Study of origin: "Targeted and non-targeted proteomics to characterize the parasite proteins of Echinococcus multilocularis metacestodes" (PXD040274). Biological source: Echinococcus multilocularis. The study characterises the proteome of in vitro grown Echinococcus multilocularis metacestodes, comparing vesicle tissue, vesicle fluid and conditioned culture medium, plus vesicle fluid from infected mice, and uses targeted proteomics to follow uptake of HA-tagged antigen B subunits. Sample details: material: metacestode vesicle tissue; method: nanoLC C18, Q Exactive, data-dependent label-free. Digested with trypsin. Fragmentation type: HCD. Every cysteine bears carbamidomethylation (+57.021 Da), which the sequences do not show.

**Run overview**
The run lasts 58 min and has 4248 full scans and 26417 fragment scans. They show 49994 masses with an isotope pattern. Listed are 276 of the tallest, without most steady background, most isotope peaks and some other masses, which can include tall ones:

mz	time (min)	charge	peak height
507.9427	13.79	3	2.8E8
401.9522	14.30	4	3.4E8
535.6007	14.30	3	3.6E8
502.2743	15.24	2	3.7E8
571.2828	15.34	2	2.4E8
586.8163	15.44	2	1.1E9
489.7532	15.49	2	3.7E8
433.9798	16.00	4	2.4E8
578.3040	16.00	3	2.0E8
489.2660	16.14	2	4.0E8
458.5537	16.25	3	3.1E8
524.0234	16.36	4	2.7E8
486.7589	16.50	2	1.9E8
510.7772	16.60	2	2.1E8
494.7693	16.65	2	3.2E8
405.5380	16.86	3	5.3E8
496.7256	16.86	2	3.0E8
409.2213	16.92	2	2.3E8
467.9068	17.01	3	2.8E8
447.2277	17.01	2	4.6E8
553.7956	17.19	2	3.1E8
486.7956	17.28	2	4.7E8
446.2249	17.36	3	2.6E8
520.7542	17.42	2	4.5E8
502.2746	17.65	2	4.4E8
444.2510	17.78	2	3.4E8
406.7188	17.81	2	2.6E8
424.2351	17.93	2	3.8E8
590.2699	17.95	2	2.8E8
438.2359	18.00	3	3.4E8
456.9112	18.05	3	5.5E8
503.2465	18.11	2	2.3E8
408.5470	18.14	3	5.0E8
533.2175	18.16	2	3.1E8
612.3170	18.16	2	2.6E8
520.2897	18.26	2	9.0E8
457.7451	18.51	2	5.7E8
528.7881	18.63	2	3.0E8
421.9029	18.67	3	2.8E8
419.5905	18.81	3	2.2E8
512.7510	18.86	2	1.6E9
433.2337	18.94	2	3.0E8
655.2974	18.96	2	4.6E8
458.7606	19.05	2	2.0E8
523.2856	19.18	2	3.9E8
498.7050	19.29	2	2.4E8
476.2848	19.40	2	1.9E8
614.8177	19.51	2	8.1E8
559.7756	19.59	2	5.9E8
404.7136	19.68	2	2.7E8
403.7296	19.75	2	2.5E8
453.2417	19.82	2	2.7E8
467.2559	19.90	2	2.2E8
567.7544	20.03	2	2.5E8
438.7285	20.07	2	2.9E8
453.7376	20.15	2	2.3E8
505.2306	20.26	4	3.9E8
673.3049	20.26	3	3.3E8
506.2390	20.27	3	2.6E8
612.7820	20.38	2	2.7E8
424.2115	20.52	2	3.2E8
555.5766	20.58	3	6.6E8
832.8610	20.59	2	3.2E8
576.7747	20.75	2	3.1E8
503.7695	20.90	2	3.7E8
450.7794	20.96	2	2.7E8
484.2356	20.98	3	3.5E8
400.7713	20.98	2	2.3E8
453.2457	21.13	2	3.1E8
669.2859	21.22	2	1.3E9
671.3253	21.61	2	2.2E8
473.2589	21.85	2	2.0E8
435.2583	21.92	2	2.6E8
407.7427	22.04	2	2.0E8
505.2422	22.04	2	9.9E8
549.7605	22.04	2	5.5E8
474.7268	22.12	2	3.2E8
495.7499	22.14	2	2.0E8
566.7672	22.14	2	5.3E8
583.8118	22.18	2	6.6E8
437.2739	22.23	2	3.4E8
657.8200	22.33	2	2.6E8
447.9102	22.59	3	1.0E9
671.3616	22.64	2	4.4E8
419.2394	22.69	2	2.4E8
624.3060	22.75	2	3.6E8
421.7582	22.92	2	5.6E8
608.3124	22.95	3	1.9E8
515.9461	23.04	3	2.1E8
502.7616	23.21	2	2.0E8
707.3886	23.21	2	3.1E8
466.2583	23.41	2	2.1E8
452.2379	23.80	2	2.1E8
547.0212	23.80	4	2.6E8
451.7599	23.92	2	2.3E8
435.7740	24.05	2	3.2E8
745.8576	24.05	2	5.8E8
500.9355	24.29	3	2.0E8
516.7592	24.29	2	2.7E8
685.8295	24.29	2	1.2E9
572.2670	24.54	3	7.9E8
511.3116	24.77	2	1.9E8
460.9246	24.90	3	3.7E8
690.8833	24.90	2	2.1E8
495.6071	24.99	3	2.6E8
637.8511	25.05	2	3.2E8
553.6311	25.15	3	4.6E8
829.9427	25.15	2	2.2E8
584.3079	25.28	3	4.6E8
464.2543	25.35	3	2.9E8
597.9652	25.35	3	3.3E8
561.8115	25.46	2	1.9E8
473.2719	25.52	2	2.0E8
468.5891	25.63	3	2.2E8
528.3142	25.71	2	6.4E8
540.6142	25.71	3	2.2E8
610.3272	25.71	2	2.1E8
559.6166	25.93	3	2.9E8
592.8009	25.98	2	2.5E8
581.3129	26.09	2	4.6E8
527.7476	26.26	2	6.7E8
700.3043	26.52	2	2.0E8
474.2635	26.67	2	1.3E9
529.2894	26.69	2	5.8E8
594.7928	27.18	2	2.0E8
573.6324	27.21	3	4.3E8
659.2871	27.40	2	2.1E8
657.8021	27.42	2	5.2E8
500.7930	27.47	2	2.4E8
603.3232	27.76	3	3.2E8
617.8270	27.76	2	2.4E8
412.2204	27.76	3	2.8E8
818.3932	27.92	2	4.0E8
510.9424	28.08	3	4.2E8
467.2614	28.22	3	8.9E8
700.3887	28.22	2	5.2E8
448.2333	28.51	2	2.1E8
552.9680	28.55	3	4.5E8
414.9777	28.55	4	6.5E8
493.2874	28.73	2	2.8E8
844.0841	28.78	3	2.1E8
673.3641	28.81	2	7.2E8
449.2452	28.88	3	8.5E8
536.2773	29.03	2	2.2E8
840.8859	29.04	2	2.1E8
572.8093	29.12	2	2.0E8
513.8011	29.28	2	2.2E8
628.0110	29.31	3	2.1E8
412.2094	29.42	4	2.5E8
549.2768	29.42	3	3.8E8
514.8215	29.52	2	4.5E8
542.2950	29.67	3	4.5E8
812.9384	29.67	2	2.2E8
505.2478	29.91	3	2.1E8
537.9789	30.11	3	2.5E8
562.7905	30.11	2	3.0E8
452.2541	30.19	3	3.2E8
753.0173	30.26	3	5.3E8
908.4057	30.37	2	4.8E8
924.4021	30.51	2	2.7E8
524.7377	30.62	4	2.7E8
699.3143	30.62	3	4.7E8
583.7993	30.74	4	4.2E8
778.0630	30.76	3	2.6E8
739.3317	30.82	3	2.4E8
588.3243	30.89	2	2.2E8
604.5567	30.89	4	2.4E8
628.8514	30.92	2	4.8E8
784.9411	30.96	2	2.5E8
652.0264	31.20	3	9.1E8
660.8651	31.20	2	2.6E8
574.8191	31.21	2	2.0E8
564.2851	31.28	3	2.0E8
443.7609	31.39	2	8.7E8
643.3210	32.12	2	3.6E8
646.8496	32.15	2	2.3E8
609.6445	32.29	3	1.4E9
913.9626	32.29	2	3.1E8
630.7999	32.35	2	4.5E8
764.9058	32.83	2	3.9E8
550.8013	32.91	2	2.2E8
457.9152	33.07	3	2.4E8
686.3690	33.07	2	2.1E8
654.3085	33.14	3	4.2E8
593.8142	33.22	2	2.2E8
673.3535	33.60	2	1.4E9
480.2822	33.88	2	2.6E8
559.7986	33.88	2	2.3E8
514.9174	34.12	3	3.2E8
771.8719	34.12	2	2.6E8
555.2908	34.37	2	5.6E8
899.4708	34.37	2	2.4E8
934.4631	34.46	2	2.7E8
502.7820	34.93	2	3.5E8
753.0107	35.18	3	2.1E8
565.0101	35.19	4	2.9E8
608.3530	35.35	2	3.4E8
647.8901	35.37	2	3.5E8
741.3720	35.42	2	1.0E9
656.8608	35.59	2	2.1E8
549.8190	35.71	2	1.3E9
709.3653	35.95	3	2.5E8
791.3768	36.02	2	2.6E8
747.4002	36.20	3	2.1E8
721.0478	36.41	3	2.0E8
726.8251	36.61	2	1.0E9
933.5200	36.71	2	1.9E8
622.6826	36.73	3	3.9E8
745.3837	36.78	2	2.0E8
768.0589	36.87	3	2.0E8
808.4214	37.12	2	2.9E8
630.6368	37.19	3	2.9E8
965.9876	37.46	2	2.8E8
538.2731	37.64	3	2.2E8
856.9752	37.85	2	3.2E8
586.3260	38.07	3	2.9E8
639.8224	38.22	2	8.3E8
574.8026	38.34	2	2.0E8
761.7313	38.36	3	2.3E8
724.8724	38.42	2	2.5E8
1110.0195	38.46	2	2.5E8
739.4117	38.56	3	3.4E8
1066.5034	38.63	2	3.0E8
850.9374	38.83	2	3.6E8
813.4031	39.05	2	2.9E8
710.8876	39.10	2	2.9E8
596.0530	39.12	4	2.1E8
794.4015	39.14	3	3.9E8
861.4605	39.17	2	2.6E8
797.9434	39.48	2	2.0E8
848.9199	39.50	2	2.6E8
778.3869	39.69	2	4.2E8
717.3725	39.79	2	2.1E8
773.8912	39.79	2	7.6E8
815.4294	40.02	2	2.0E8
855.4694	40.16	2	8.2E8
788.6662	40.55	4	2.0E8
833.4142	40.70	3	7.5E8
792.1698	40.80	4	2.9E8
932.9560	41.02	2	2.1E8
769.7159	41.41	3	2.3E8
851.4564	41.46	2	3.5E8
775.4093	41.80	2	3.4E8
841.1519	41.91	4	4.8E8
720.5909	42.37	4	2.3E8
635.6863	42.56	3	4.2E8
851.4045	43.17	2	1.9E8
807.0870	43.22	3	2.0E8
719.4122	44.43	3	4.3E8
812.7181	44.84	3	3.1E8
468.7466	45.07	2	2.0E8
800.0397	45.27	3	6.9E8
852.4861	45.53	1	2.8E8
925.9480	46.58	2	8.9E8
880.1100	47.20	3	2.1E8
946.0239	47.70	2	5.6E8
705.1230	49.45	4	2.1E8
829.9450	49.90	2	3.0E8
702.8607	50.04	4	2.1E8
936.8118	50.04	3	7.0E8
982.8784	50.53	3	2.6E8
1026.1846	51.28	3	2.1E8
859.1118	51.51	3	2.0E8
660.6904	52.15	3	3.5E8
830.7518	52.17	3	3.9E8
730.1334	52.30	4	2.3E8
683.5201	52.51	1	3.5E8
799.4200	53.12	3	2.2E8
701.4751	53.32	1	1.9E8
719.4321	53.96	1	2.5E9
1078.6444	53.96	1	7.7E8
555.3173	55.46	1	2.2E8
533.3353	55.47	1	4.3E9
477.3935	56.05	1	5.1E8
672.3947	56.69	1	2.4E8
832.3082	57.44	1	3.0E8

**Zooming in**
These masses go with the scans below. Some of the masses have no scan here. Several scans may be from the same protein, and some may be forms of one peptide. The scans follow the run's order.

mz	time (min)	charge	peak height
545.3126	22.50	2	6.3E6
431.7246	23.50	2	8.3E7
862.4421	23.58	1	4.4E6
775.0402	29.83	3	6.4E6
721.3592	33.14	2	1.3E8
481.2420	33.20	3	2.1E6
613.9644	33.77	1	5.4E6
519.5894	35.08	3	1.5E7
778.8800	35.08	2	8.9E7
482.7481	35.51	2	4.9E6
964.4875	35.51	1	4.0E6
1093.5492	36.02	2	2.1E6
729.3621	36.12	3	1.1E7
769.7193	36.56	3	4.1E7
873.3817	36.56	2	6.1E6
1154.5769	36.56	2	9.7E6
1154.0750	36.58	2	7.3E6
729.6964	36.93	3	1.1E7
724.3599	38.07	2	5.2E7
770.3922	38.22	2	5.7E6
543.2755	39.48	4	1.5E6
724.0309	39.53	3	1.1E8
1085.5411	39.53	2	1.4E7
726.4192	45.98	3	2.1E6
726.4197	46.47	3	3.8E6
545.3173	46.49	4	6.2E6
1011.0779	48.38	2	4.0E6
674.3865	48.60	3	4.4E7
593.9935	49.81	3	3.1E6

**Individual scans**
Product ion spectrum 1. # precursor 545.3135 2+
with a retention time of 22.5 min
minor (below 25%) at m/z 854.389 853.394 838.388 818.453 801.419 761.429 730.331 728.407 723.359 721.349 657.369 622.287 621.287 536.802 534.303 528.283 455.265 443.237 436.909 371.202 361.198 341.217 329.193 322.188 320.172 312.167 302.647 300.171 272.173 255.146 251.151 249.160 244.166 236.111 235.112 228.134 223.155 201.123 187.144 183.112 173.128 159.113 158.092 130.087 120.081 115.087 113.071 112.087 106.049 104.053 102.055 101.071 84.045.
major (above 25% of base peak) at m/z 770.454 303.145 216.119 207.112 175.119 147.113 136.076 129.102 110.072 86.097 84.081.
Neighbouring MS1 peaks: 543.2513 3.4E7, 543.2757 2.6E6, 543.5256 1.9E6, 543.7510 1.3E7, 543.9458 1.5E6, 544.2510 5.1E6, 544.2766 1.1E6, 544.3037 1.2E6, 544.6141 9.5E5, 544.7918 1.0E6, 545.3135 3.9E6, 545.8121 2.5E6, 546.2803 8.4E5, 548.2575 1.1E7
Proposed peptides:
1) YRITINGPR (0.99)
Source protein: Alpha-1,4 glucan phosphorylase (EmuJ_000501600, A0A068Y3L6)
Marked peaks: {"immonium L/I": 86.097, "immonium R-17": 112.087, "immonium Y": 136.076, "y1-17": 158.092, "y1": 175.119, "int(IN)": 228.134, "y2-17": 255.146, "y2": 272.173, "b2-17": 303.145, "y3-17": 312.167, "b2": 320.172, "y3": 329.193, "y4": 443.237, "y8-17^2": 455.265, "b4": 534.303, "prec-17^2": 536.802, "y6": 657.369, "b6": 761.429, "y7": 770.454, "b7-17": 801.419, "b7": 818.453}

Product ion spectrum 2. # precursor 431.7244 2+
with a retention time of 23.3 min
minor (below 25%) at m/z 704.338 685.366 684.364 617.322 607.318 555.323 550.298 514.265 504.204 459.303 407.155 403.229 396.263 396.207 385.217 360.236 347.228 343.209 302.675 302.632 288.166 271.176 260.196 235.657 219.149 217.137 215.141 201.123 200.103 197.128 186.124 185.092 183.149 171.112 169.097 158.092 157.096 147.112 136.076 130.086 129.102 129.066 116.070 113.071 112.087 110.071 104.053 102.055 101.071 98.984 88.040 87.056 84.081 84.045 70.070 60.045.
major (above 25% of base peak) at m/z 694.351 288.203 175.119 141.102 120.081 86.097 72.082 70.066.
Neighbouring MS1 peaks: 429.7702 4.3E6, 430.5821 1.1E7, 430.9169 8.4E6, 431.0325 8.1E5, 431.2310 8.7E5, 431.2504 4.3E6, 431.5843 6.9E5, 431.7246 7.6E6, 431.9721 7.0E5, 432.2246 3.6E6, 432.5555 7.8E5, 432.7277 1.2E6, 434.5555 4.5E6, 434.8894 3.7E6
Proposed peptides:
1) APSGFDLR (0.99)
Source protein: Alpha-1,4 glucan phosphorylase (EmuJ_000501600, A0A068Y3L6)
Marked peaks: {"immonium S": 60.045, "immonium P": 70.066, "immonium L/I": 86.097, "immonium D": 88.040, "immonium R-17": 112.087, "immonium F": 120.081, "a2": 141.102, "int(PS-28)": 157.096, "y1-17": 158.092, "b2": 169.097, "y1": 175.119, "int(PS)": 185.092, "y2-17": 271.176, "y2": 288.203, "y3-18": 385.217, "y7^2": 396.207, "y3": 403.229, "int(SGFD)": 407.155, "y4": 550.298, "y5": 607.318, "y6": 694.351}
Looks chimeric with: IRDLGEFVGKR [z=3] - y3 360.236, y4 459.303, b5 555.323, b6 684.364

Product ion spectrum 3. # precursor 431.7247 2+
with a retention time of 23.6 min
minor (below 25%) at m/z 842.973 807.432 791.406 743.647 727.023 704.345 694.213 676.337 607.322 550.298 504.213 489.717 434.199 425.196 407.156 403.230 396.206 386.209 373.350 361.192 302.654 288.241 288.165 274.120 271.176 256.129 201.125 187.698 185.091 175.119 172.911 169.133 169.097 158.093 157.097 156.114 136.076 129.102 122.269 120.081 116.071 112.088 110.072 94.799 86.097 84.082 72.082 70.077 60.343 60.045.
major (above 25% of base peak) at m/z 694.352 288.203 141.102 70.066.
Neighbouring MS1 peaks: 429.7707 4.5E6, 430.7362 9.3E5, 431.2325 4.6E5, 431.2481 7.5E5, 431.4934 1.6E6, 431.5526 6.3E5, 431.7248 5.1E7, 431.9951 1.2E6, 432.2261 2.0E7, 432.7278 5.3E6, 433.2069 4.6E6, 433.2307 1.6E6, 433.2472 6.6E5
The same precursor as scan 2 and at about the same time. The peaks in common include scan 2's b2, y1, y2, y3, y4, y5, y6 and y7^2.
Proposed peptides:
1) APSGFDLR (0.99)
Source protein: Alpha-1,4 glucan phosphorylase (EmuJ_000501600, A0A068Y3L6)
Marked peaks: {"immonium S": 60.045, "immonium P": 70.066, "immonium L/I": 86.097, "immonium R-17": 112.088, "immonium F": 120.081, "a2": 141.102, "int(PS-28)": 157.097, "y1-17": 158.093, "b2": 169.097, "y1": 175.119, "int(PS)": 185.091, "b3": 256.129, "y2-17": 271.176, "y2": 288.203, "y7^2": 396.206, "y3": 403.230, "int(SGFD)": 407.156, "y4": 550.298, "y5": 607.322, "y6-18": 676.337, "y6": 694.352, "y7": 791.406}

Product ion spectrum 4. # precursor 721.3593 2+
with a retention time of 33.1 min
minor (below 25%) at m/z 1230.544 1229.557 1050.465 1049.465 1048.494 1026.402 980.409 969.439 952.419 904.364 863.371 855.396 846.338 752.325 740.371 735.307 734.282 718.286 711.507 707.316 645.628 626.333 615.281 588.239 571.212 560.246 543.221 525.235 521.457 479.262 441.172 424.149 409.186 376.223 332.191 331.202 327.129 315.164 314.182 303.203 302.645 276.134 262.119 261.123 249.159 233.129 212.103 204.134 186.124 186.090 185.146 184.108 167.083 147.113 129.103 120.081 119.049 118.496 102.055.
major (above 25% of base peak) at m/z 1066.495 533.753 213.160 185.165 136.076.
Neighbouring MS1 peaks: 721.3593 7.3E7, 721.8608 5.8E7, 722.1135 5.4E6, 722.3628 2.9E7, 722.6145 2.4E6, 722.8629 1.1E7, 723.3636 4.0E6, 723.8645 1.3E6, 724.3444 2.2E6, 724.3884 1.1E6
Proposed peptides:
1) VLYPNDNFFQGK (0.99)
Source protein: Alpha-1,4 glucan phosphorylase (EmuJ_000501600, A0A068Y3L6)
Marked peaks: {"immonium F": 120.081, "y1-18": 129.103, "immonium Y": 136.076, "y1": 147.113, "int(PN-28)": 184.108, "a2": 185.165, "y2-18": 186.124, "y2": 204.134, "int(PN)": 212.103, "b2": 213.160, "int(YP-28)": 233.129, "int(YP)": 261.123, "int(NF)": 262.119, "int(FQ)": 276.134, "y3-18": 314.182, "y3-17": 315.164, "int(PND)": 327.129, "y3": 332.191, "b3": 376.223, "int(NFF)": 409.186, "int(PNDN)": 441.172, "y4": 479.262, "y9-17^2": 525.235, "y9^2": 533.753, "int(PNDNF)": 588.239, "y10^2": 615.281, "y5": 626.333, "int(PNDNFF)": 735.307, "y6": 740.371, "y7": 855.396, "y8-17": 952.419, "y8": 969.439, "y9-18": 1048.494, "y9-17": 1049.465, "y9": 1066.495, "y10": 1229.557}

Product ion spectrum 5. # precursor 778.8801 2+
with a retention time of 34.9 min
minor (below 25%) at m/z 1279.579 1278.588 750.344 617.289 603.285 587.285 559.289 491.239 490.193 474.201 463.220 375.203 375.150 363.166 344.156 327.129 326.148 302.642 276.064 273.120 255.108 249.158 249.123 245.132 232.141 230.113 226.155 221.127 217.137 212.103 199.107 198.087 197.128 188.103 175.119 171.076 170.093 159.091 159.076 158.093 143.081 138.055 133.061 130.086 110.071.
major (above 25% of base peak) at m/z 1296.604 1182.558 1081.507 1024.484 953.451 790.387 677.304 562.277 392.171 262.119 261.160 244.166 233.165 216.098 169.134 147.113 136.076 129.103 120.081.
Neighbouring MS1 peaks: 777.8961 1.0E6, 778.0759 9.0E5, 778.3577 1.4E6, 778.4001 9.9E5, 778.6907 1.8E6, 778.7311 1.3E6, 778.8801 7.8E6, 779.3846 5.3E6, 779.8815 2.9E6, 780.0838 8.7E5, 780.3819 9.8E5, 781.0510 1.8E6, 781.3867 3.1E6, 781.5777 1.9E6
Proposed peptides:
1) IFNTGAYIDAVCGR (0.99)
Source protein: Alpha-1,4 glucan phosphorylase (EmuJ_000501600, A0A068Y3L6)
Marked peaks: {"immonium F": 120.081, "immonium Y": 136.076, "y1-17": 158.093, "int(TG)": 159.076, "y1": 175.119, "int(NT-28)": 188.103, "int(NT-18)": 198.087, "int(TGA-18)": 212.103, "int(NT)": 216.098, "int(TGA)": 230.113, "y2": 232.141, "a2": 233.165, "int(NTG-18)": 255.108, "b2": 261.160, "int(FN)": 262.119, "int(NTG)": 273.120, "int(NTGA)": 344.156, "int(FNT)": 363.166, "b3": 375.203, "y3": 392.171, "int(AYID)": 463.220, "y4": 491.239, "y5": 562.277, "b6-17": 587.285, "y6": 677.304, "b7-17": 750.344, "y7": 790.387, "y8": 953.451, "y9": 1024.484, "y10": 1081.507, "y11": 1182.558, "y12-18": 1278.588, "y12-17": 1279.579, "y12": 1296.604}

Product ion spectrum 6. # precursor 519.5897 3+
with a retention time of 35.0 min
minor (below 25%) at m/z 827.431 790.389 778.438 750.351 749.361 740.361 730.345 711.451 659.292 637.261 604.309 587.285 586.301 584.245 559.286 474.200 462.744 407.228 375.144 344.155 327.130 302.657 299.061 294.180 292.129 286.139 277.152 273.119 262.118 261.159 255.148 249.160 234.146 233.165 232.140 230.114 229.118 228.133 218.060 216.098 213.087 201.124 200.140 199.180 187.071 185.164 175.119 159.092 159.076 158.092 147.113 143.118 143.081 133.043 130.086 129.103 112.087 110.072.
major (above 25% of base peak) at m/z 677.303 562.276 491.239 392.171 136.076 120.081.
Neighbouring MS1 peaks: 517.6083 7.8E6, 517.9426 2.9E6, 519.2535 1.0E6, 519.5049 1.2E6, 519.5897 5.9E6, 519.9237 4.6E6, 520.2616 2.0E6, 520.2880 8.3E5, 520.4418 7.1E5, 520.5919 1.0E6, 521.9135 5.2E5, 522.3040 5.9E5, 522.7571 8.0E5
Same neutral mass as scan 5, at another charge and at about the same time. The peaks in common include that scan's b2, y1, y2, y3, y4, y5, y6 and y7.
Proposed peptides:
1) IFNTGAYIDAVCGR (0.99)
Source protein: Alpha-1,4 glucan phosphorylase (EmuJ_000501600, A0A068Y3L6)
Marked peaks: {"immonium R-17": 112.087, "immonium F": 120.081, "immonium C(cam)": 133.043, "immonium Y": 136.076, "y1-17": 158.092, "int(TG)": 159.076, "y1": 175.119, "int(DA)": 187.071, "int(ID-28)": 201.124, "int(NT)": 216.098, "int(CG)": 218.060, "int(ID)": 229.118, "int(TGA)": 230.114, "y2": 232.140, "a2": 233.165, "int(YI-28)": 249.160, "b2": 261.159, "int(FN)": 262.118, "int(NTG)": 273.119, "int(YI)": 277.152, "int(DAV)": 286.139, "int(GAY)": 292.129, "int(NTGA)": 344.155, "y3-17": 375.144, "y3": 392.171, "y4": 491.239, "y5": 562.276, "b6-18": 586.301, "b6-17": 587.285, "b6": 604.309, "y6-18": 659.292, "y6": 677.303, "b7-18": 749.361, "b7-17": 750.351, "y7": 790.389}

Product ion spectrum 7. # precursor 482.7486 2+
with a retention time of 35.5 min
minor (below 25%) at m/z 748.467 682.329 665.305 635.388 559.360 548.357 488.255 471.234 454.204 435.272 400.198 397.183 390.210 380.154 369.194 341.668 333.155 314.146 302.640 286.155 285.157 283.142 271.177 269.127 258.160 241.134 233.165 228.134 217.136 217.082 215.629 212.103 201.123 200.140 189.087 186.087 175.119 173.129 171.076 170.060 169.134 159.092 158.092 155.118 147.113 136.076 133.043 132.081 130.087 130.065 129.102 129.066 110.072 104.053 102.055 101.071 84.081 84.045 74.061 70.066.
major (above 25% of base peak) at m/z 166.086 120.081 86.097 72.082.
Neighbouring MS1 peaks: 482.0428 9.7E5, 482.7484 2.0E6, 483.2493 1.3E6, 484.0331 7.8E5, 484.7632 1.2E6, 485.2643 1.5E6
Proposed peptides:
1) WVNAQTVF (0.90)
Source protein: Alpha-1,4 glucan phosphorylase (EmuJ_000501600, A0A068Y3L6)
Marked peaks: {"immonium V": 72.082, "immonium T": 74.061, "immonium Q-17": 84.045, "immonium Q": 101.071, "immonium F": 120.081, "int(NA-28)": 158.092, "immonium W": 159.092, "y1": 166.086, "int(TV-28)": 173.129, "int(NA)": 186.087, "int(TV)": 201.123, "a2": 258.160, "int(VNA)": 285.157, "b2": 286.155, "int(NAQ)": 314.146, "b3": 400.198, "b4-17": 454.204, "b4": 471.234, "b6-18": 682.329}

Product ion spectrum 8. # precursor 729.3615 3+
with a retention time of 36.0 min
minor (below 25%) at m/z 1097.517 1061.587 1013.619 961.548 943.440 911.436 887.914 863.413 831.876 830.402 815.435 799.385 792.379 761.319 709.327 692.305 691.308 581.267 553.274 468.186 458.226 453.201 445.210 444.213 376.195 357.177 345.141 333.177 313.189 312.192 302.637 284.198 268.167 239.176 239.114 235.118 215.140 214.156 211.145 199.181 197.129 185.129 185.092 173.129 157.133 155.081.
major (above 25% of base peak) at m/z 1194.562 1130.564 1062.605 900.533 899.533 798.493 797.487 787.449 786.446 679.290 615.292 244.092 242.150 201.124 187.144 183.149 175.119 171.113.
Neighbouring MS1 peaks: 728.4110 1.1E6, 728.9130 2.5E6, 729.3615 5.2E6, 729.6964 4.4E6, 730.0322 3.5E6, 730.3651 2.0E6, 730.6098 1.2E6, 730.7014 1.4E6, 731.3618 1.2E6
Proposed peptides:
1) VAIQLNDTHPSFAIPEM(ox)MR (0.50)
2) VAIQLNDTHPSFAIPEMM(ox)R (0.45)
Same sequence; the site is what is uncertain.
Source protein: Alpha-1,4 glucan phosphorylase (EmuJ_000501600, A0A068Y3L6)
Marked peaks for the leading candidate: {"b2": 171.113, "y1": 175.119, "b3": 284.198, "int(AIQ)": 313.189, "int(LNDT)": 444.213, "y3": 453.201, "int(NDTH)": 468.186, "y5-64": 615.292, "y5": 679.290, "y6": 792.379, "y7": 863.413, "y15^2": 887.914, "y16-17^2": 943.440, "y9": 1097.517, "y10-64": 1130.564, "y10": 1194.562}

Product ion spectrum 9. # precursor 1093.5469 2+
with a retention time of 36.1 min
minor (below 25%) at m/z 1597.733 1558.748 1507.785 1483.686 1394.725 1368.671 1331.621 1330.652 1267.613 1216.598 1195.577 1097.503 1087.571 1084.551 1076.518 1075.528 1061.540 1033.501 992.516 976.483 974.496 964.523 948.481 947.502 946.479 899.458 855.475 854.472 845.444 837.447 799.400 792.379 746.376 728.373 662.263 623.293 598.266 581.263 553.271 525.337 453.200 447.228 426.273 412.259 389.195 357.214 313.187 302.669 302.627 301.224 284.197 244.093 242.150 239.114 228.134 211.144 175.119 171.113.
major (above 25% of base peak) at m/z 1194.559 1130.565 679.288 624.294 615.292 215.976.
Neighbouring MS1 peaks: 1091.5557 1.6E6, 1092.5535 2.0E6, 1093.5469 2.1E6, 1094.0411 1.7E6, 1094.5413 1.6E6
Proposed peptides:
1) VAIQLNDTHPSFAIPEMM(ox)R (0.45)
2) VAIQLNDTHPSFAIPEM(ox)MR (0.45)
Same sequence; the site is what is uncertain.
Source protein: Alpha-1,4 glucan phosphorylase (EmuJ_000501600, A0A068Y3L6)
Marked peaks for the leading candidate: {"b2": 171.113, "y1": 175.119, "b3": 284.197, "int(AIQ)": 313.187, "y3-64": 389.195, "b4": 412.259, "int(AIQL)": 426.273, "y3": 453.200, "b5": 525.337, "y5-64": 615.292, "y5-17": 662.263, "y5": 679.288, "y6-64": 728.373, "y6": 792.379, "b8-18": 837.447, "y8-64": 946.479, "a9": 964.523, "b9-18": 974.496, "b9": 992.516, "prec-64^2": 1061.540, "prec-18^2": 1084.551, "y9": 1097.503, "y10-64": 1130.565, "y10": 1194.559, "y11": 1331.621, "y12-64": 1368.671, "b13": 1394.725, "b14": 1507.785, "y14-64": 1597.733}

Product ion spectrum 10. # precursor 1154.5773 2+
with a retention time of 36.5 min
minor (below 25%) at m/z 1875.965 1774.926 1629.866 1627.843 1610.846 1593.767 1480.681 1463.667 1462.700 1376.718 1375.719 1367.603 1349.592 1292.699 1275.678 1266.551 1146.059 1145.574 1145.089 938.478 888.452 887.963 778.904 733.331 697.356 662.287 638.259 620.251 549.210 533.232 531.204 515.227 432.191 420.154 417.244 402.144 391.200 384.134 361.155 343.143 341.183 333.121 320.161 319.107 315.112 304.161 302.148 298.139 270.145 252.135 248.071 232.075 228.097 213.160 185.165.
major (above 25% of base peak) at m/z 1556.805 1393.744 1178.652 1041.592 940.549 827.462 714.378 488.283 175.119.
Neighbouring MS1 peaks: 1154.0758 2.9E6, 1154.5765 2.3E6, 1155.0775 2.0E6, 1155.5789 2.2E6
Proposed peptides:
1) ISCATFAYTNHTILPEALER via the M+1 peak (0.99)
Source protein: Alpha-1,4 glucan phosphorylase (EmuJ_000501600, A0A068Y3L6)
Marked peaks: {"y1": 175.119, "int(CA)": 232.075, "int(SC)": 248.071, "int(PEA)": 298.139, "int(ATF-18)": 302.148, "y2": 304.161, "int(CAT-18)": 315.112, "int(SCA)": 319.107, "int(ATF)": 320.161, "int(CAT)": 333.121, "b3-18": 343.143, "b3": 361.155, "int(ATFA)": 391.200, "y3": 417.244, "int(SCAT)": 420.154, "b4": 432.191, "y4": 488.283, "b5-18": 515.227, "b5": 533.232, "b6-18": 662.287, "y6-17": 697.356, "y6": 714.378, "b7-18": 733.331, "y13^2": 778.904, "y7": 827.462, "y15^2": 887.963, "y16^2": 938.478, "y8": 940.549, "y9": 1041.592, "prec-18^2": 1145.089, "prec-17^2": 1145.574, "y10": 1178.652, "b11": 1266.551, "y11-17": 1275.678, "y11": 1292.699, "b12-18": 1349.592, "b12": 1367.603, "y12-18": 1375.719, "y12-17": 1376.718, "y12": 1393.744, "b13-18": 1462.700, "b13-17": 1463.667, "b13": 1480.681, "y13": 1556.805, "b14": 1593.767, "y14": 1627.843, "y15": 1774.926, "y16": 1875.965}

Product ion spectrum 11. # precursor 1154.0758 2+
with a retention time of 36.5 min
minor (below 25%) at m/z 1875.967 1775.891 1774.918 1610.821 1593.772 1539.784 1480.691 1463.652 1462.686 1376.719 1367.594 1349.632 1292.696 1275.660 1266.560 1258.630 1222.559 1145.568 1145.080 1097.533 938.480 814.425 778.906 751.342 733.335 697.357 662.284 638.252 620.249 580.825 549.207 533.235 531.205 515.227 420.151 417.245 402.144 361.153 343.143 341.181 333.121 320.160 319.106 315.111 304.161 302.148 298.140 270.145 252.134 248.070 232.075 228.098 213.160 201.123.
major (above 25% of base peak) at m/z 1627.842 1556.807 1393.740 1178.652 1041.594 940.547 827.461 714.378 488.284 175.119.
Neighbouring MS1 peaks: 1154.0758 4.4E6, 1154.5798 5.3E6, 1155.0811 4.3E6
Proposed peptides:
1) ISCATFAYTNHTILPEALER (0.99)
Source protein: Alpha-1,4 glucan phosphorylase (EmuJ_000501600, A0A068Y3L6)
Marked peaks: {"y1": 175.119, "b2": 201.123, "int(CA)": 232.075, "int(SC)": 248.070, "int(PEA)": 298.140, "int(ATF-18)": 302.148, "y2": 304.161, "int(CAT-18)": 315.111, "int(SCA)": 319.106, "int(ATF)": 320.160, "int(CAT)": 333.121, "b3-18": 343.143, "b3": 361.153, "y3": 417.245, "int(SCAT)": 420.151, "y4": 488.284, "b5-18": 515.227, "b5": 533.235, "y10-18^2": 580.825, "y6-17": 697.357, "y6": 714.378, "b7-18": 733.335, "b7": 751.342, "y13^2": 778.906, "y14^2": 814.425, "y7": 827.461, "y16^2": 938.480, "y8": 940.547, "y9": 1041.594, "y19^2": 1097.533, "prec-17^2": 1145.568, "y10": 1178.652, "b11": 1266.560, "y11-17": 1275.660, "y11": 1292.696, "b12": 1367.594, "y12-17": 1376.719, "y12": 1393.740, "b13-18": 1462.686, "b13-17": 1463.652, "b13": 1480.691, "y13-17": 1539.784, "y13": 1556.807, "b14": 1593.772, "y14-17": 1610.821, "y14": 1627.842, "y15": 1774.918, "y16": 1875.967}

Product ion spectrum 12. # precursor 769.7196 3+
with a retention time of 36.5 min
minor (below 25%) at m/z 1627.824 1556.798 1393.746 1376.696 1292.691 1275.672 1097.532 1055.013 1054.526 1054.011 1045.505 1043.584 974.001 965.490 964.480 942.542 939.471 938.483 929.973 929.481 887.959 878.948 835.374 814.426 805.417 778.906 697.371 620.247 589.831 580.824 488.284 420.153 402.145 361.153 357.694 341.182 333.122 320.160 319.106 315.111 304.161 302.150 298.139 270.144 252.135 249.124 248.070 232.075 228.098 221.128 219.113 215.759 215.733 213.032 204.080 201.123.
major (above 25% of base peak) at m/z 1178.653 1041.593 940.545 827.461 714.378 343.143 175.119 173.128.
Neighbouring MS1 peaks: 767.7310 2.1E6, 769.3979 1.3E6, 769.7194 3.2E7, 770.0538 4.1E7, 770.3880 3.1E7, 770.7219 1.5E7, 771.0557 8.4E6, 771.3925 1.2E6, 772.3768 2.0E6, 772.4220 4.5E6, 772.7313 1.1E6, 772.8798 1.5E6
The same neutral mass as scan 11, at another charge and at about the same time. Shared peaks include scan 11's y10, y11, y12, y13, y13^2, y14^2, y16^2 and y19^2.
Proposed peptides:
1) ISCATFAYTNHTILPEALER (0.99)
Source protein: Alpha-1,4 glucan phosphorylase (EmuJ_000501600, A0A068Y3L6)
Marked peaks: {"a2": 173.128, "y1": 175.119, "b2": 201.123, "int(CA-28)": 204.080, "int(FA)": 219.113, "int(TF-28)": 221.128, "int(CA)": 232.075, "int(SC)": 248.070, "int(TF)": 249.124, "int(PEA)": 298.139, "int(ATF-18)": 302.150, "y2": 304.161, "int(CAT-18)": 315.111, "int(SCA)": 319.106, "int(ATF)": 320.160, "int(CAT)": 333.122, "b3-18": 343.143, "y6^2": 357.694, "b3": 361.153, "int(SCAT)": 420.153, "y4": 488.284, "y10-18^2": 580.824, "y10^2": 589.831, "y12^2": 697.371, "y6": 714.378, "y13^2": 778.906, "y14-18^2": 805.417, "y14^2": 814.426, "y7": 827.461, "y15-18^2": 878.948, "y15^2": 887.959, "y16-18^2": 929.481, "y16-17^2": 929.973, "y16^2": 938.483, "y8": 940.545, "y17-17^2": 965.490, "y17^2": 974.001, "y9": 1041.593, "y18-17^2": 1045.505, "y18^2": 1054.011, "y19^2": 1097.532, "y10": 1178.653, "y11-17": 1275.672, "y11": 1292.691, "y12": 1393.746, "y13": 1556.798}

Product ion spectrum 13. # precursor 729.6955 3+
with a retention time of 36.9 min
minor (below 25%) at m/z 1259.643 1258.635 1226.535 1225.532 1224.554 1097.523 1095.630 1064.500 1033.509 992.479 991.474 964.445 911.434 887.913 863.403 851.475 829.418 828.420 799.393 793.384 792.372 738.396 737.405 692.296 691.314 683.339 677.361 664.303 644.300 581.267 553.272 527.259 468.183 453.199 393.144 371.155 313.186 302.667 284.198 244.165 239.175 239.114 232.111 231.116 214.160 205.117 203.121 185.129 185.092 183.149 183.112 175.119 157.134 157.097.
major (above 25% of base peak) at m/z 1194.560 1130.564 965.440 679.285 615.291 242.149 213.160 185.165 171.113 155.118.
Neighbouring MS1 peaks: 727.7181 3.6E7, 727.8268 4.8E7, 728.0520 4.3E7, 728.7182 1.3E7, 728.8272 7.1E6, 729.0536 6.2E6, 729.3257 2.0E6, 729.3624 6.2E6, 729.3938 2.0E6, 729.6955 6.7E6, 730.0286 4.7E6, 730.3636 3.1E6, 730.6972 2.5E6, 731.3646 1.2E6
Proposed peptides:
1) VAIQLNDTHPSFAIPEM(ox)MR via the M+1 peak (0.50)
2) VAIQLNDTHPSFAIPEMM(ox)R via the M+1 peak (0.45)
Same sequence; the site is what is uncertain.
Source protein: Alpha-1,4 glucan phosphorylase (EmuJ_000501600, A0A068Y3L6)
Marked peaks for the leading candidate: {"b2": 171.113, "y1": 175.119, "b3": 284.198, "int(AIQ)": 313.186, "y3": 453.199, "int(NDTH)": 468.183, "y5-64": 615.291, "y5": 679.285, "y6": 792.372, "y7": 863.403, "y15^2": 887.913, "y8-18": 992.479, "y9-64": 1033.509, "y9": 1097.523, "y10-64": 1130.564, "y10": 1194.560}

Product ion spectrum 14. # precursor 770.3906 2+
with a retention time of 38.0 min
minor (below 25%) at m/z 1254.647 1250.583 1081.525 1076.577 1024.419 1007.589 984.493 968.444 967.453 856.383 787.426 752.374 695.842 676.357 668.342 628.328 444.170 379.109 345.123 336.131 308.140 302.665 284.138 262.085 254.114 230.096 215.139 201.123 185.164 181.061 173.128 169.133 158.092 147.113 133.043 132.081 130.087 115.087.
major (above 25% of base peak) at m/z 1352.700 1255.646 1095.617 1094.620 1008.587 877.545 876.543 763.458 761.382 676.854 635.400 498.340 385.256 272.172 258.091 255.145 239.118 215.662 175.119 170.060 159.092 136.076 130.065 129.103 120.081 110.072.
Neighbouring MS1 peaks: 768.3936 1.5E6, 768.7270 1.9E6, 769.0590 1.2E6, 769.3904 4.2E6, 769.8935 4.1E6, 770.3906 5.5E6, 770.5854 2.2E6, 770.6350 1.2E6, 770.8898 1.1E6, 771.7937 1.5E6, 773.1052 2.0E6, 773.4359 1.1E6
Proposed peptides:
1) WPCSMLQHILPR via the M+2 peak (0.90)
Source protein: Alpha-1,4 glucan phosphorylase (EmuJ_000501600, A0A068Y3L6)
Marked peaks: {"immonium H": 110.072, "immonium C(cam)": 133.043, "y1-17": 158.092, "immonium W": 159.092, "y1": 175.119, "y2-17": 255.145, "y2": 272.172, "b2": 284.138, "int(PCS)": 345.123, "int(CSM)": 379.109, "y3": 385.256, "b3": 444.170, "y4": 498.340, "y5": 635.400, "y11^2": 676.357, "y11^2 isotope": 676.854, "y6": 763.458, "y7": 876.543, "y7 isotope": 877.545, "y8": 1007.589, "y8 isotope": 1008.587, "y9": 1094.620, "y9 isotope": 1095.617, "y10": 1254.647, "y10 isotope": 1255.646}

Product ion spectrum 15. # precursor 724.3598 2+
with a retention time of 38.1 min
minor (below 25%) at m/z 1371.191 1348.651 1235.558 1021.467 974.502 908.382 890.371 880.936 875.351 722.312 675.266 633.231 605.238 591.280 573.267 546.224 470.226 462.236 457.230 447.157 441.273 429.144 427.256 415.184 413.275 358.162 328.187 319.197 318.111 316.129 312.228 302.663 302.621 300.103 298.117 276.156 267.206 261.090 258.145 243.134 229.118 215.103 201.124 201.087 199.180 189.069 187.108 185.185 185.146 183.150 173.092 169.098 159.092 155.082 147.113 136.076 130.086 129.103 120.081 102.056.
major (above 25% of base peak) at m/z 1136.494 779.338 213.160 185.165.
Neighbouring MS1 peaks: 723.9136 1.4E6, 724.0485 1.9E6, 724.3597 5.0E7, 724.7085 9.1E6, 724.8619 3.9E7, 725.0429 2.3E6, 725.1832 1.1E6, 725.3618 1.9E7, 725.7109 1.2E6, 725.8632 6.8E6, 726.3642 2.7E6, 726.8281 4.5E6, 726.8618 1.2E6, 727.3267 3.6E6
Proposed peptides:
1) VLVDIEGMEWEK (0.99)
Source protein: Alpha-1,4 glucan phosphorylase (EmuJ_000501600, A0A068Y3L6)
Marked peaks: {"immonium E": 102.056, "y1-18": 129.103, "y1-17": 130.086, "y1": 147.113, "immonium W": 159.092, "a2": 185.165, "int(VD-28)": 187.108, "int(GM)": 189.069, "int(DI-28)": 201.124, "b2": 213.160, "int(VD)": 215.103, "int(DI)": 229.118, "int(IE)": 243.134, "y2-18": 258.145, "int(ME)": 261.090, "y2": 276.156, "int(EW-18)": 298.117, "int(EGM-18)": 300.103, "b3": 312.228, "int(EW)": 316.129, "int(EGM)": 318.111, "int(LVD)": 328.187, "int(DIE)": 358.162, "int(DIEG)": 415.184, "b4": 427.256, "int(LVDI)": 441.273, "int(EGME)": 447.157, "int(VDIE)": 457.230, "y3": 462.236, "y4-18": 573.267, "y4": 591.280, "y5": 722.312, "y6": 779.338, "y7-18": 890.371, "y7": 908.382, "y8": 1021.467, "y9": 1136.494, "y10": 1235.558, "y11": 1348.651}

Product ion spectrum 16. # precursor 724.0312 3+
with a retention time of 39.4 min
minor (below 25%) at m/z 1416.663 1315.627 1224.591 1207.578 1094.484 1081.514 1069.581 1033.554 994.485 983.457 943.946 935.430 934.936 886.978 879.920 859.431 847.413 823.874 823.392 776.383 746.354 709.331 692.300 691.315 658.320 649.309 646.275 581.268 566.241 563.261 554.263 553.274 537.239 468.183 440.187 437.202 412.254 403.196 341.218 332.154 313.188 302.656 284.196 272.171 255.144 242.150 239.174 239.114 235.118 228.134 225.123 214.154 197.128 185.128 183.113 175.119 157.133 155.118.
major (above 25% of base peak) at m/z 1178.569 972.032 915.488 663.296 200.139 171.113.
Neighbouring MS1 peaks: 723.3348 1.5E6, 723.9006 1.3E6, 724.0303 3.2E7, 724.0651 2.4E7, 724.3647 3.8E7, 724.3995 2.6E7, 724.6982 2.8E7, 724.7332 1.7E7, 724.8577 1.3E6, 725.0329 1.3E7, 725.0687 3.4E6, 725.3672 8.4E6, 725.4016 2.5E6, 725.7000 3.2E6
Proposed peptides:
1) VAIQLNDTHPSFAIPEMMR (0.99)
Source protein: Alpha-1,4 glucan phosphorylase (EmuJ_000501600, A0A068Y3L6)
Marked peaks: {"int(AI-28)": 157.133, "b2": 171.113, "y1": 175.119, "int(AI)": 185.128, "int(LN-28)": 200.139, "int(IQ-28)": 214.154, "int(LN)": 228.134, "int(HP)": 235.118, "int(TH)": 239.114, "int(IQ)": 242.150, "b3": 284.196, "int(AIQ)": 313.188, "y5^2": 332.154, "int(PSFA)": 403.196, "b4": 412.254, "y3": 437.202, "int(NDTH)": 468.183, "y4": 566.241, "y10-17^2": 581.268, "y5-17": 646.275, "y11-18^2": 649.309, "y11^2": 658.320, "y5": 663.296, "y6": 776.383, "y7": 847.413, "y15^2": 879.920, "y16-18^2": 934.936, "y16-17^2": 935.430, "y16^2": 943.946, "y8": 994.485, "y9": 1081.514, "y10": 1178.569, "y11": 1315.627, "y12": 1416.663}

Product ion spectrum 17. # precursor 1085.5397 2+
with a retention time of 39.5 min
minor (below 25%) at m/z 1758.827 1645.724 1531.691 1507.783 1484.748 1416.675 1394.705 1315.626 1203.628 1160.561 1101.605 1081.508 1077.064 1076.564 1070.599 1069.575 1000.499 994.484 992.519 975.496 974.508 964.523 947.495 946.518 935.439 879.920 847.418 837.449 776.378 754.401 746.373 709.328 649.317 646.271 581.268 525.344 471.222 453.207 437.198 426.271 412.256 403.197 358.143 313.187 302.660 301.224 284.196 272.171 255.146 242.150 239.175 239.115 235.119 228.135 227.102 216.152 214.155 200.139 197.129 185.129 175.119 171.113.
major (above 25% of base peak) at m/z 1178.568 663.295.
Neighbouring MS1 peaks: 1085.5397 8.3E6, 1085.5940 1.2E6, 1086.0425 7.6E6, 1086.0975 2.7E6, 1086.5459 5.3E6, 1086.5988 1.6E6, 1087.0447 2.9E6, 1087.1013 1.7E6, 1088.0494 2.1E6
The same neutral mass as scan 16, at another charge and at about the same time. Recurring here: scan 16's y6, y7, y8, y9, y10, y11, y12 and y15^2.
Proposed peptides:
1) VAIQLNDTHPSFAIPEMMR (0.99)
Source protein: Alpha-1,4 glucan phosphorylase (EmuJ_000501600, A0A068Y3L6)
Marked peaks: {"b2": 171.113, "y1": 175.119, "int(AI)": 185.129, "int(LN-28)": 200.139, "int(IQ-28)": 214.155, "int(PE)": 227.102, "int(LN)": 228.135, "int(HP)": 235.119, "int(TH)": 239.115, "int(IQ)": 242.150, "b3": 284.196, "int(AIQ)": 313.187, "int(PEM)": 358.143, "int(PSFA)": 403.197, "b4": 412.256, "int(AIQL)": 426.271, "y3": 437.198, "int(QLND)": 471.222, "b5": 525.344, "y10-17^2": 581.268, "y5-17": 646.271, "y11-18^2": 649.317, "y5": 663.295, "b7": 754.401, "y6": 776.378, "b8-18": 837.449, "y7": 847.418, "y15^2": 879.920, "y16-17^2": 935.439, "a9": 964.523, "b9-18": 974.508, "b9-17": 975.496, "b9": 992.519, "y8": 994.484, "y17^2": 1000.499, "y9": 1081.508, "y10-18": 1160.561, "y10": 1178.568, "y11": 1315.626, "b13": 1394.705, "y12": 1416.675, "b14": 1507.783, "y13": 1531.691, "y14": 1645.724, "y15": 1758.827}

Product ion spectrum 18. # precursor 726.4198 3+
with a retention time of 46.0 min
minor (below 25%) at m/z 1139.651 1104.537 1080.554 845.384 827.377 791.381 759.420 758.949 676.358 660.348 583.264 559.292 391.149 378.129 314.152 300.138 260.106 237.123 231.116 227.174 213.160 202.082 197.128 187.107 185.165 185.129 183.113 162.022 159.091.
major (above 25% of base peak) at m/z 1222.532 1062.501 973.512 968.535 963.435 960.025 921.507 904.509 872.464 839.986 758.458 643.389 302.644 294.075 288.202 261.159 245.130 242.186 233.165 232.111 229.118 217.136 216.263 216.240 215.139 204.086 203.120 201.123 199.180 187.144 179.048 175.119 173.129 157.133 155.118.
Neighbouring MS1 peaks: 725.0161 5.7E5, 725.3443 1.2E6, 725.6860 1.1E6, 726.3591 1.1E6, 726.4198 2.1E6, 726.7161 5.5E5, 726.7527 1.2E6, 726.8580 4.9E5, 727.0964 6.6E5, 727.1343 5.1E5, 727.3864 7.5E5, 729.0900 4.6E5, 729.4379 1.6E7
Proposed peptides:
1) LKQEYFLVAATIQDIIRR (0.45)
2) LKQEYFLVAATLQDIIRR (0.45)
These differ only by I and L, which have the same mass.
Source protein: Alpha-1,4 glucan phosphorylase (EmuJ_000501600, A0A068Y3L6)
Marked peaks for the leading candidate: {"y1": 175.119, "b2": 242.186, "y13^2": 758.458, "y14^2": 839.986, "y15^2": 904.509, "y16-17^2": 960.025, "y16^2": 968.535, "y10-17": 1139.651}

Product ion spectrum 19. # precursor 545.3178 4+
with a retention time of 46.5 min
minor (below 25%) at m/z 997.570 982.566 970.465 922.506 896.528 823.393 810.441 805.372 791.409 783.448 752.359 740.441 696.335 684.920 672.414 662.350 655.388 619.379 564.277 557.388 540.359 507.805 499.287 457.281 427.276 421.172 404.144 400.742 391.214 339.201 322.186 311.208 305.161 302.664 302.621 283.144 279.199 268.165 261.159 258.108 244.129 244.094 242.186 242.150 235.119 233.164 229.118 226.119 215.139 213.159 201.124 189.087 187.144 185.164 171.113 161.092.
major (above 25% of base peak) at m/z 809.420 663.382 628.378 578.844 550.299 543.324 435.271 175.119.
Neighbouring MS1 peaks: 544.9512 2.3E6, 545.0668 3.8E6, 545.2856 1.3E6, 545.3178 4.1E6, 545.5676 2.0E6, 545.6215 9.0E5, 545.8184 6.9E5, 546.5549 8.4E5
Proposed peptides:
1) LKQEYFLVAATIQDIIRR via the M+1 peak (0.50)
2) LKQEYFLVAATLQDIIRR via the M+1 peak (0.50)
These differ only by I and L, which have the same mass.
Source protein: Alpha-1,4 glucan phosphorylase (EmuJ_000501600, A0A068Y3L6)
Marked peaks for the leading candidate: {"int(VA)": 171.113, "y1": 175.119, "int(LV-28)": 185.164, "int(TI-28)": 187.144, "int(DI-28)": 201.124, "int(LV)": 213.159, "int(TI)": 215.139, "int(AAT-18)": 226.119, "int(DI)": 229.118, "int(FL-28)": 233.164, "int(IQ)": 242.150, "b2": 242.186, "int(QD)": 244.094, "int(AAT)": 244.129, "int(QE)": 258.108, "int(FL)": 261.159, "y4^2": 279.199, "y6^2": 400.742, "int(QEY)": 421.172, "y3-17": 427.276, "y7^2": 457.281, "b4": 499.287, "y8^2": 507.805, "y4-17": 540.359, "y9^2": 543.324, "y4": 557.388, "y10^2": 578.844, "y11-18^2": 619.379, "y11^2": 628.378, "y5-17": 655.388, "b5": 662.350, "y5": 672.414, "y12^2": 684.920, "y6-17": 783.448, "b6-18": 791.409, "b6": 809.420, "y7-17": 896.528, "b7": 922.506, "y8-17": 997.570}

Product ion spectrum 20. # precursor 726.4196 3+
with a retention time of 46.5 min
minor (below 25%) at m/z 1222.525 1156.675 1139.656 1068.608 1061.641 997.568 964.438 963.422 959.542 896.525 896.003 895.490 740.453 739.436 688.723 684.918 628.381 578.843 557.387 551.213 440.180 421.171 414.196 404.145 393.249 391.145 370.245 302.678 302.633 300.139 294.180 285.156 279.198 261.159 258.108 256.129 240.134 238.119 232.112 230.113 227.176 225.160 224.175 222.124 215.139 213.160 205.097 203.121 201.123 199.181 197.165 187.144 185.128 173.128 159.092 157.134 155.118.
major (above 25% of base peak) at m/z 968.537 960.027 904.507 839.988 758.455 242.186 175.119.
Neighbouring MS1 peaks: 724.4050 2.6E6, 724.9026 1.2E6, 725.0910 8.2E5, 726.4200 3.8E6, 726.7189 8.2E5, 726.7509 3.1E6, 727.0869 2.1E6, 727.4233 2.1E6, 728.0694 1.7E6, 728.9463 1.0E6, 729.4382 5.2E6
Proposed peptides:
1) LKQEYFLVAATIQDIIRR (0.50)
2) LKQEYFLVAATLQDIIRR (0.50)
These differ only by I and L, which have the same mass.
Source protein: Alpha-1,4 glucan phosphorylase (EmuJ_000501600, A0A068Y3L6)
Marked peaks for the leading candidate: {"y1": 175.119, "int(TI-28)": 187.144, "int(II-28)": 199.181, "int(LV)": 213.160, "int(TI)": 215.139, "b2-18": 224.175, "b2-17": 225.160, "int(II)": 227.176, "int(QE-28)": 230.113, "b2": 242.186, "int(QE)": 258.108, "int(FL)": 261.159, "y4^2": 279.198, "b3": 370.245, "int(QEY)": 421.171, "int(EYF)": 440.180, "y4": 557.387, "y10^2": 578.843, "y11^2": 628.381, "y12^2": 684.918, "y17^3": 688.723, "y13^2": 758.455, "y14^2": 839.988, "y15-17^2": 896.003, "y7-17": 896.525, "y15^2": 904.507, "y16-18^2": 959.542, "y16-17^2": 960.027, "y16^2": 968.537, "y9-17": 1068.608, "y10-17": 1139.656, "y10": 1156.675}

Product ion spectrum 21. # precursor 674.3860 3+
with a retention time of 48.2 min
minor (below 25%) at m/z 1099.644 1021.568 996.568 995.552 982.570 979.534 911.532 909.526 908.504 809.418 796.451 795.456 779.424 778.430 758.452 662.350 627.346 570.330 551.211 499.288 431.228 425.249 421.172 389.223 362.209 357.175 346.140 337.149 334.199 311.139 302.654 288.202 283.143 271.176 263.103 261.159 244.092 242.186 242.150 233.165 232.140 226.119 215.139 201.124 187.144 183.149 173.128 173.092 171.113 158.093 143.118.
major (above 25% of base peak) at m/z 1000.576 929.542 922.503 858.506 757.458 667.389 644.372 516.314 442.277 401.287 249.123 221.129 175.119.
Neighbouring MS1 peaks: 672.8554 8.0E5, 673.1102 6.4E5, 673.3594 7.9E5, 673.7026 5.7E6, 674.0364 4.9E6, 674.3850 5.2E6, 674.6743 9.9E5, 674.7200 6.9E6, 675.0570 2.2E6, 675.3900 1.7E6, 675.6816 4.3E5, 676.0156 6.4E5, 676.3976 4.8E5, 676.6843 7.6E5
Proposed peptides:
1) LKQEYFLVAATIQDIIR (0.50)
2) LKQEYFLVAATLQDIIR (0.50)
These differ only by I and L, which have the same mass.
Source protein: Alpha-1,4 glucan phosphorylase (EmuJ_000501600, A0A068Y3L6)
Marked peaks for the leading candidate: {"int(VA-28)": 143.118, "y1-17": 158.093, "int(VA)": 171.113, "int(AT)": 173.092, "y1": 175.119, "int(TI-28)": 187.144, "int(TI)": 215.139, "int(FL-28)": 233.165, "int(IQ)": 242.150, "b2": 242.186, "int(QD)": 244.092, "int(FL)": 261.159, "y2-17": 271.176, "int(YF-28)": 283.143, "y2": 288.202, "int(YF)": 311.139, "int(IQD)": 357.175, "y3": 401.287, "int(QEY)": 421.172, "b4": 499.288, "y4": 516.314, "y5-17": 627.346, "y5": 644.372, "b5": 662.350, "y6": 757.458, "b6": 809.418, "y7": 858.506, "y8-18": 911.532, "b7": 922.503, "y8": 929.542, "y9-18": 982.570, "y9": 1000.576, "b8": 1021.568, "y10": 1099.644}

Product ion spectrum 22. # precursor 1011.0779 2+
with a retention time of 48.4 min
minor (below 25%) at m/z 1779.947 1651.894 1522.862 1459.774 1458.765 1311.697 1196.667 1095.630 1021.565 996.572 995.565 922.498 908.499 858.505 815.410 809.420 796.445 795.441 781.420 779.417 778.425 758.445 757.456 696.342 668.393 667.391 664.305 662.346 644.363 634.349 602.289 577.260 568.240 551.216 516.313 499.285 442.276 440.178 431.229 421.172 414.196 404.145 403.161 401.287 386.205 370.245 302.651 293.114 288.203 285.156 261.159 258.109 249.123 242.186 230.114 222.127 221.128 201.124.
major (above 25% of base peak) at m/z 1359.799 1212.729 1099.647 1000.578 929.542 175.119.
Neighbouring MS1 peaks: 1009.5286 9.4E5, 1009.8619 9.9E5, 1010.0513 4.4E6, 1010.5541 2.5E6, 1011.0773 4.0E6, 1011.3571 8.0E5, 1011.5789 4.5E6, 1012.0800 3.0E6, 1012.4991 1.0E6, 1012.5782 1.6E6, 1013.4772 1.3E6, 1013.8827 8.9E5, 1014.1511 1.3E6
Proposed peptides:
1) LKQEYFLVAATIQDIIR (0.50)
2) LKQEYFLVAATLQDIIR (0.50)
These differ only by I and L, which have the same mass.
Source protein: Alpha-1,4 glucan phosphorylase (EmuJ_000501600, A0A068Y3L6)
Marked peaks for the leading candidate: {"y1": 175.119, "int(QE-28)": 230.114, "b2": 242.186, "int(QE)": 258.109, "int(FL)": 261.159, "y2": 288.203, "int(EY)": 293.114, "b3": 370.245, "int(KQE)": 386.205, "y3": 401.287, "int(QEY-18)": 403.161, "int(QEY)": 421.172, "int(EYF)": 440.178, "b4": 499.285, "y4": 516.313, "int(QEYF)": 568.240, "b5": 662.346, "y6": 757.456, "a6": 781.420, "b6": 809.420, "y7": 858.505, "b7": 922.498, "y8": 929.542, "y9": 1000.578, "b8": 1021.565, "y10": 1099.647, "y11": 1212.729, "y12": 1359.799, "y13": 1522.862, "y14": 1651.894, "y15": 1779.947}

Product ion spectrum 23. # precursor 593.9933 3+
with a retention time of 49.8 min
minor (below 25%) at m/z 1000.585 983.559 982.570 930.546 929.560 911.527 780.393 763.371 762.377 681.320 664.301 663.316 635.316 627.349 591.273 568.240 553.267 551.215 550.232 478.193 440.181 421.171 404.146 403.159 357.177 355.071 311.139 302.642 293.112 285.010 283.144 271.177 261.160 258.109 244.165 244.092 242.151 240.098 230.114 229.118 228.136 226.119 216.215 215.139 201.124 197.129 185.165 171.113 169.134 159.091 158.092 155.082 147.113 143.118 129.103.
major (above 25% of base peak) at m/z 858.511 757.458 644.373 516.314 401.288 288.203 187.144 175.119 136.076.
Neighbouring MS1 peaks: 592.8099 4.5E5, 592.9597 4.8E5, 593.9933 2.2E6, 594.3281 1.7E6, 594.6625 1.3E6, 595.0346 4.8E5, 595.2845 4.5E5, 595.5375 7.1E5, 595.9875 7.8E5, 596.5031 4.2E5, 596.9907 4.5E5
Proposed peptides:
1) QEYFLVAATIQDIIR (0.50)
2) QEYFLVAATLQDIIR (0.50)
These differ only by I and L, which have the same mass.
Source protein: Alpha-1,4 glucan phosphorylase (EmuJ_000501600, A0A068Y3L6)
Marked peaks for the leading candidate: {"immonium Y": 136.076, "int(VA-28)": 143.118, "y1-17": 158.092, "int(VA)": 171.113, "y1": 175.119, "int(TI-28)": 187.144, "int(TI-18)": 197.129, "int(DI-28)": 201.124, "int(TI)": 215.139, "int(DI)": 229.118, "a2": 230.114, "b2-18": 240.098, "int(IQ)": 242.151, "int(QD)": 244.092, "b2": 258.109, "int(FL)": 261.160, "y2-17": 271.177, "int(YF-28)": 283.144, "y2": 288.203, "int(EY)": 293.112, "int(YF)": 311.139, "int(IQD)": 357.177, "y3": 401.288, "b3-18": 403.159, "b3-17": 404.146, "b3": 421.171, "int(EYF)": 440.181, "y4": 516.314, "b4-18": 550.232, "b4-17": 551.215, "int(EYFL)": 553.267, "b4": 568.240, "y5-17": 627.349, "y5": 644.373, "b5-18": 663.316, "b5-17": 664.301, "b5": 681.320, "y6": 757.458, "b6-18": 762.377, "b6-17": 763.371, "b6": 780.393, "y7": 858.511, "y8-18": 911.527, "y9-18": 982.570, "y9-17": 983.559, "y9": 1000.585}

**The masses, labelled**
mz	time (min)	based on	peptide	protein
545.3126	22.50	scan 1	YRITINGPR	Alpha-1,4 glucan phosphorylase (A0A068Y3L6)
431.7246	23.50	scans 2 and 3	APSGFDLR	Alpha-1,4 glucan phosphorylase (A0A068Y3L6)
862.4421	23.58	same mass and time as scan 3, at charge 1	APSGFDLR	Alpha-1,4 glucan phosphorylase (A0A068Y3L6)
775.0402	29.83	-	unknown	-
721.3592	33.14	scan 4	VLYPNDNFFQGK	Alpha-1,4 glucan phosphorylase (A0A068Y3L6)
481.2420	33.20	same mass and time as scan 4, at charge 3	VLYPNDNFFQGK	Alpha-1,4 glucan phosphorylase (A0A068Y3L6)
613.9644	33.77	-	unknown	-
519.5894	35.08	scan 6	IFNTGAYIDAVCGR	Alpha-1,4 glucan phosphorylase (A0A068Y3L6)
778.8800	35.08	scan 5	IFNTGAYIDAVCGR	Alpha-1,4 glucan phosphorylase (A0A068Y3L6)
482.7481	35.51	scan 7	WVNAQTVF	Alpha-1,4 glucan phosphorylase (A0A068Y3L6)
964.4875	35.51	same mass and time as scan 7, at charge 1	WVNAQTVF	Alpha-1,4 glucan phosphorylase (A0A068Y3L6)
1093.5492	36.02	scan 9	VAIQLNDTHPSFAIPEMM(ox)R (site uncertain)	Alpha-1,4 glucan phosphorylase (A0A068Y3L6)
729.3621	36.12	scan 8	VAIQLNDTHPSFAIPEM(ox)MR (site uncertain)	Alpha-1,4 glucan phosphorylase (A0A068Y3L6)
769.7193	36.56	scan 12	ISCATFAYTNHTILPEALER	Alpha-1,4 glucan phosphorylase (A0A068Y3L6)
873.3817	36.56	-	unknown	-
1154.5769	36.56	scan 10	ISCATFAYTNHTILPEALER via the M+1 peak	Alpha-1,4 glucan phosphorylase (A0A068Y3L6)
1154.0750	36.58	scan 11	ISCATFAYTNHTILPEALER	Alpha-1,4 glucan phosphorylase (A0A068Y3L6)
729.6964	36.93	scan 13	VAIQLNDTHPSFAIPEM(ox)MR via the M+1 peak (site uncertain)	Alpha-1,4 glucan phosphorylase (A0A068Y3L6)
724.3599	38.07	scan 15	VLVDIEGMEWEK	Alpha-1,4 glucan phosphorylase (A0A068Y3L6)
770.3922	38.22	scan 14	WPCSMLQHILPR via the M+2 peak	Alpha-1,4 glucan phosphorylase (A0A068Y3L6)
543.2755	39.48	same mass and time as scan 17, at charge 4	VAIQLNDTHPSFAIPEMMR	Alpha-1,4 glucan phosphorylase (A0A068Y3L6)
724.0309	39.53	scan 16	VAIQLNDTHPSFAIPEMMR	Alpha-1,4 glucan phosphorylase (A0A068Y3L6)
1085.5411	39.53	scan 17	VAIQLNDTHPSFAIPEMMR	Alpha-1,4 glucan phosphorylase (A0A068Y3L6)
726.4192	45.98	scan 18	LKQEYFLVAATIQDIIRR (I or L uncertain)	Alpha-1,4 glucan phosphorylase (A0A068Y3L6)
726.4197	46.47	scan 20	LKQEYFLVAATIQDIIRR (I or L uncertain)	Alpha-1,4 glucan phosphorylase (A0A068Y3L6)
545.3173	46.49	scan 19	LKQEYFLVAATIQDIIRR via the M+1 peak (I or L uncertain)	Alpha-1,4 glucan phosphorylase (A0A068Y3L6)
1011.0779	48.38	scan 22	LKQEYFLVAATIQDIIR (I or L uncertain)	Alpha-1,4 glucan phosphorylase (A0A068Y3L6)
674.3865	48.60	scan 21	LKQEYFLVAATIQDIIR (I or L uncertain)	Alpha-1,4 glucan phosphorylase (A0A068Y3L6)
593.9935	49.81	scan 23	QEYFLVAATIQDIIR (I or L uncertain)	Alpha-1,4 glucan phosphorylase (A0A068Y3L6)

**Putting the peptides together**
- Scans 1, 2, 3, 4, 5, 6, 7, 8, 9, 10, 11, 12, 13, 14, 15, 16, 17, 18, 19, 20, 21, 22 and 23: 12 peptides of Alpha-1,4 glucan phosphorylase (EmuJ_000501600, A0A068Y3L6). These scans cover residues 217-224, 250-271, 280-291, 295-321, 330-360 and 364-395 of its 852 residues.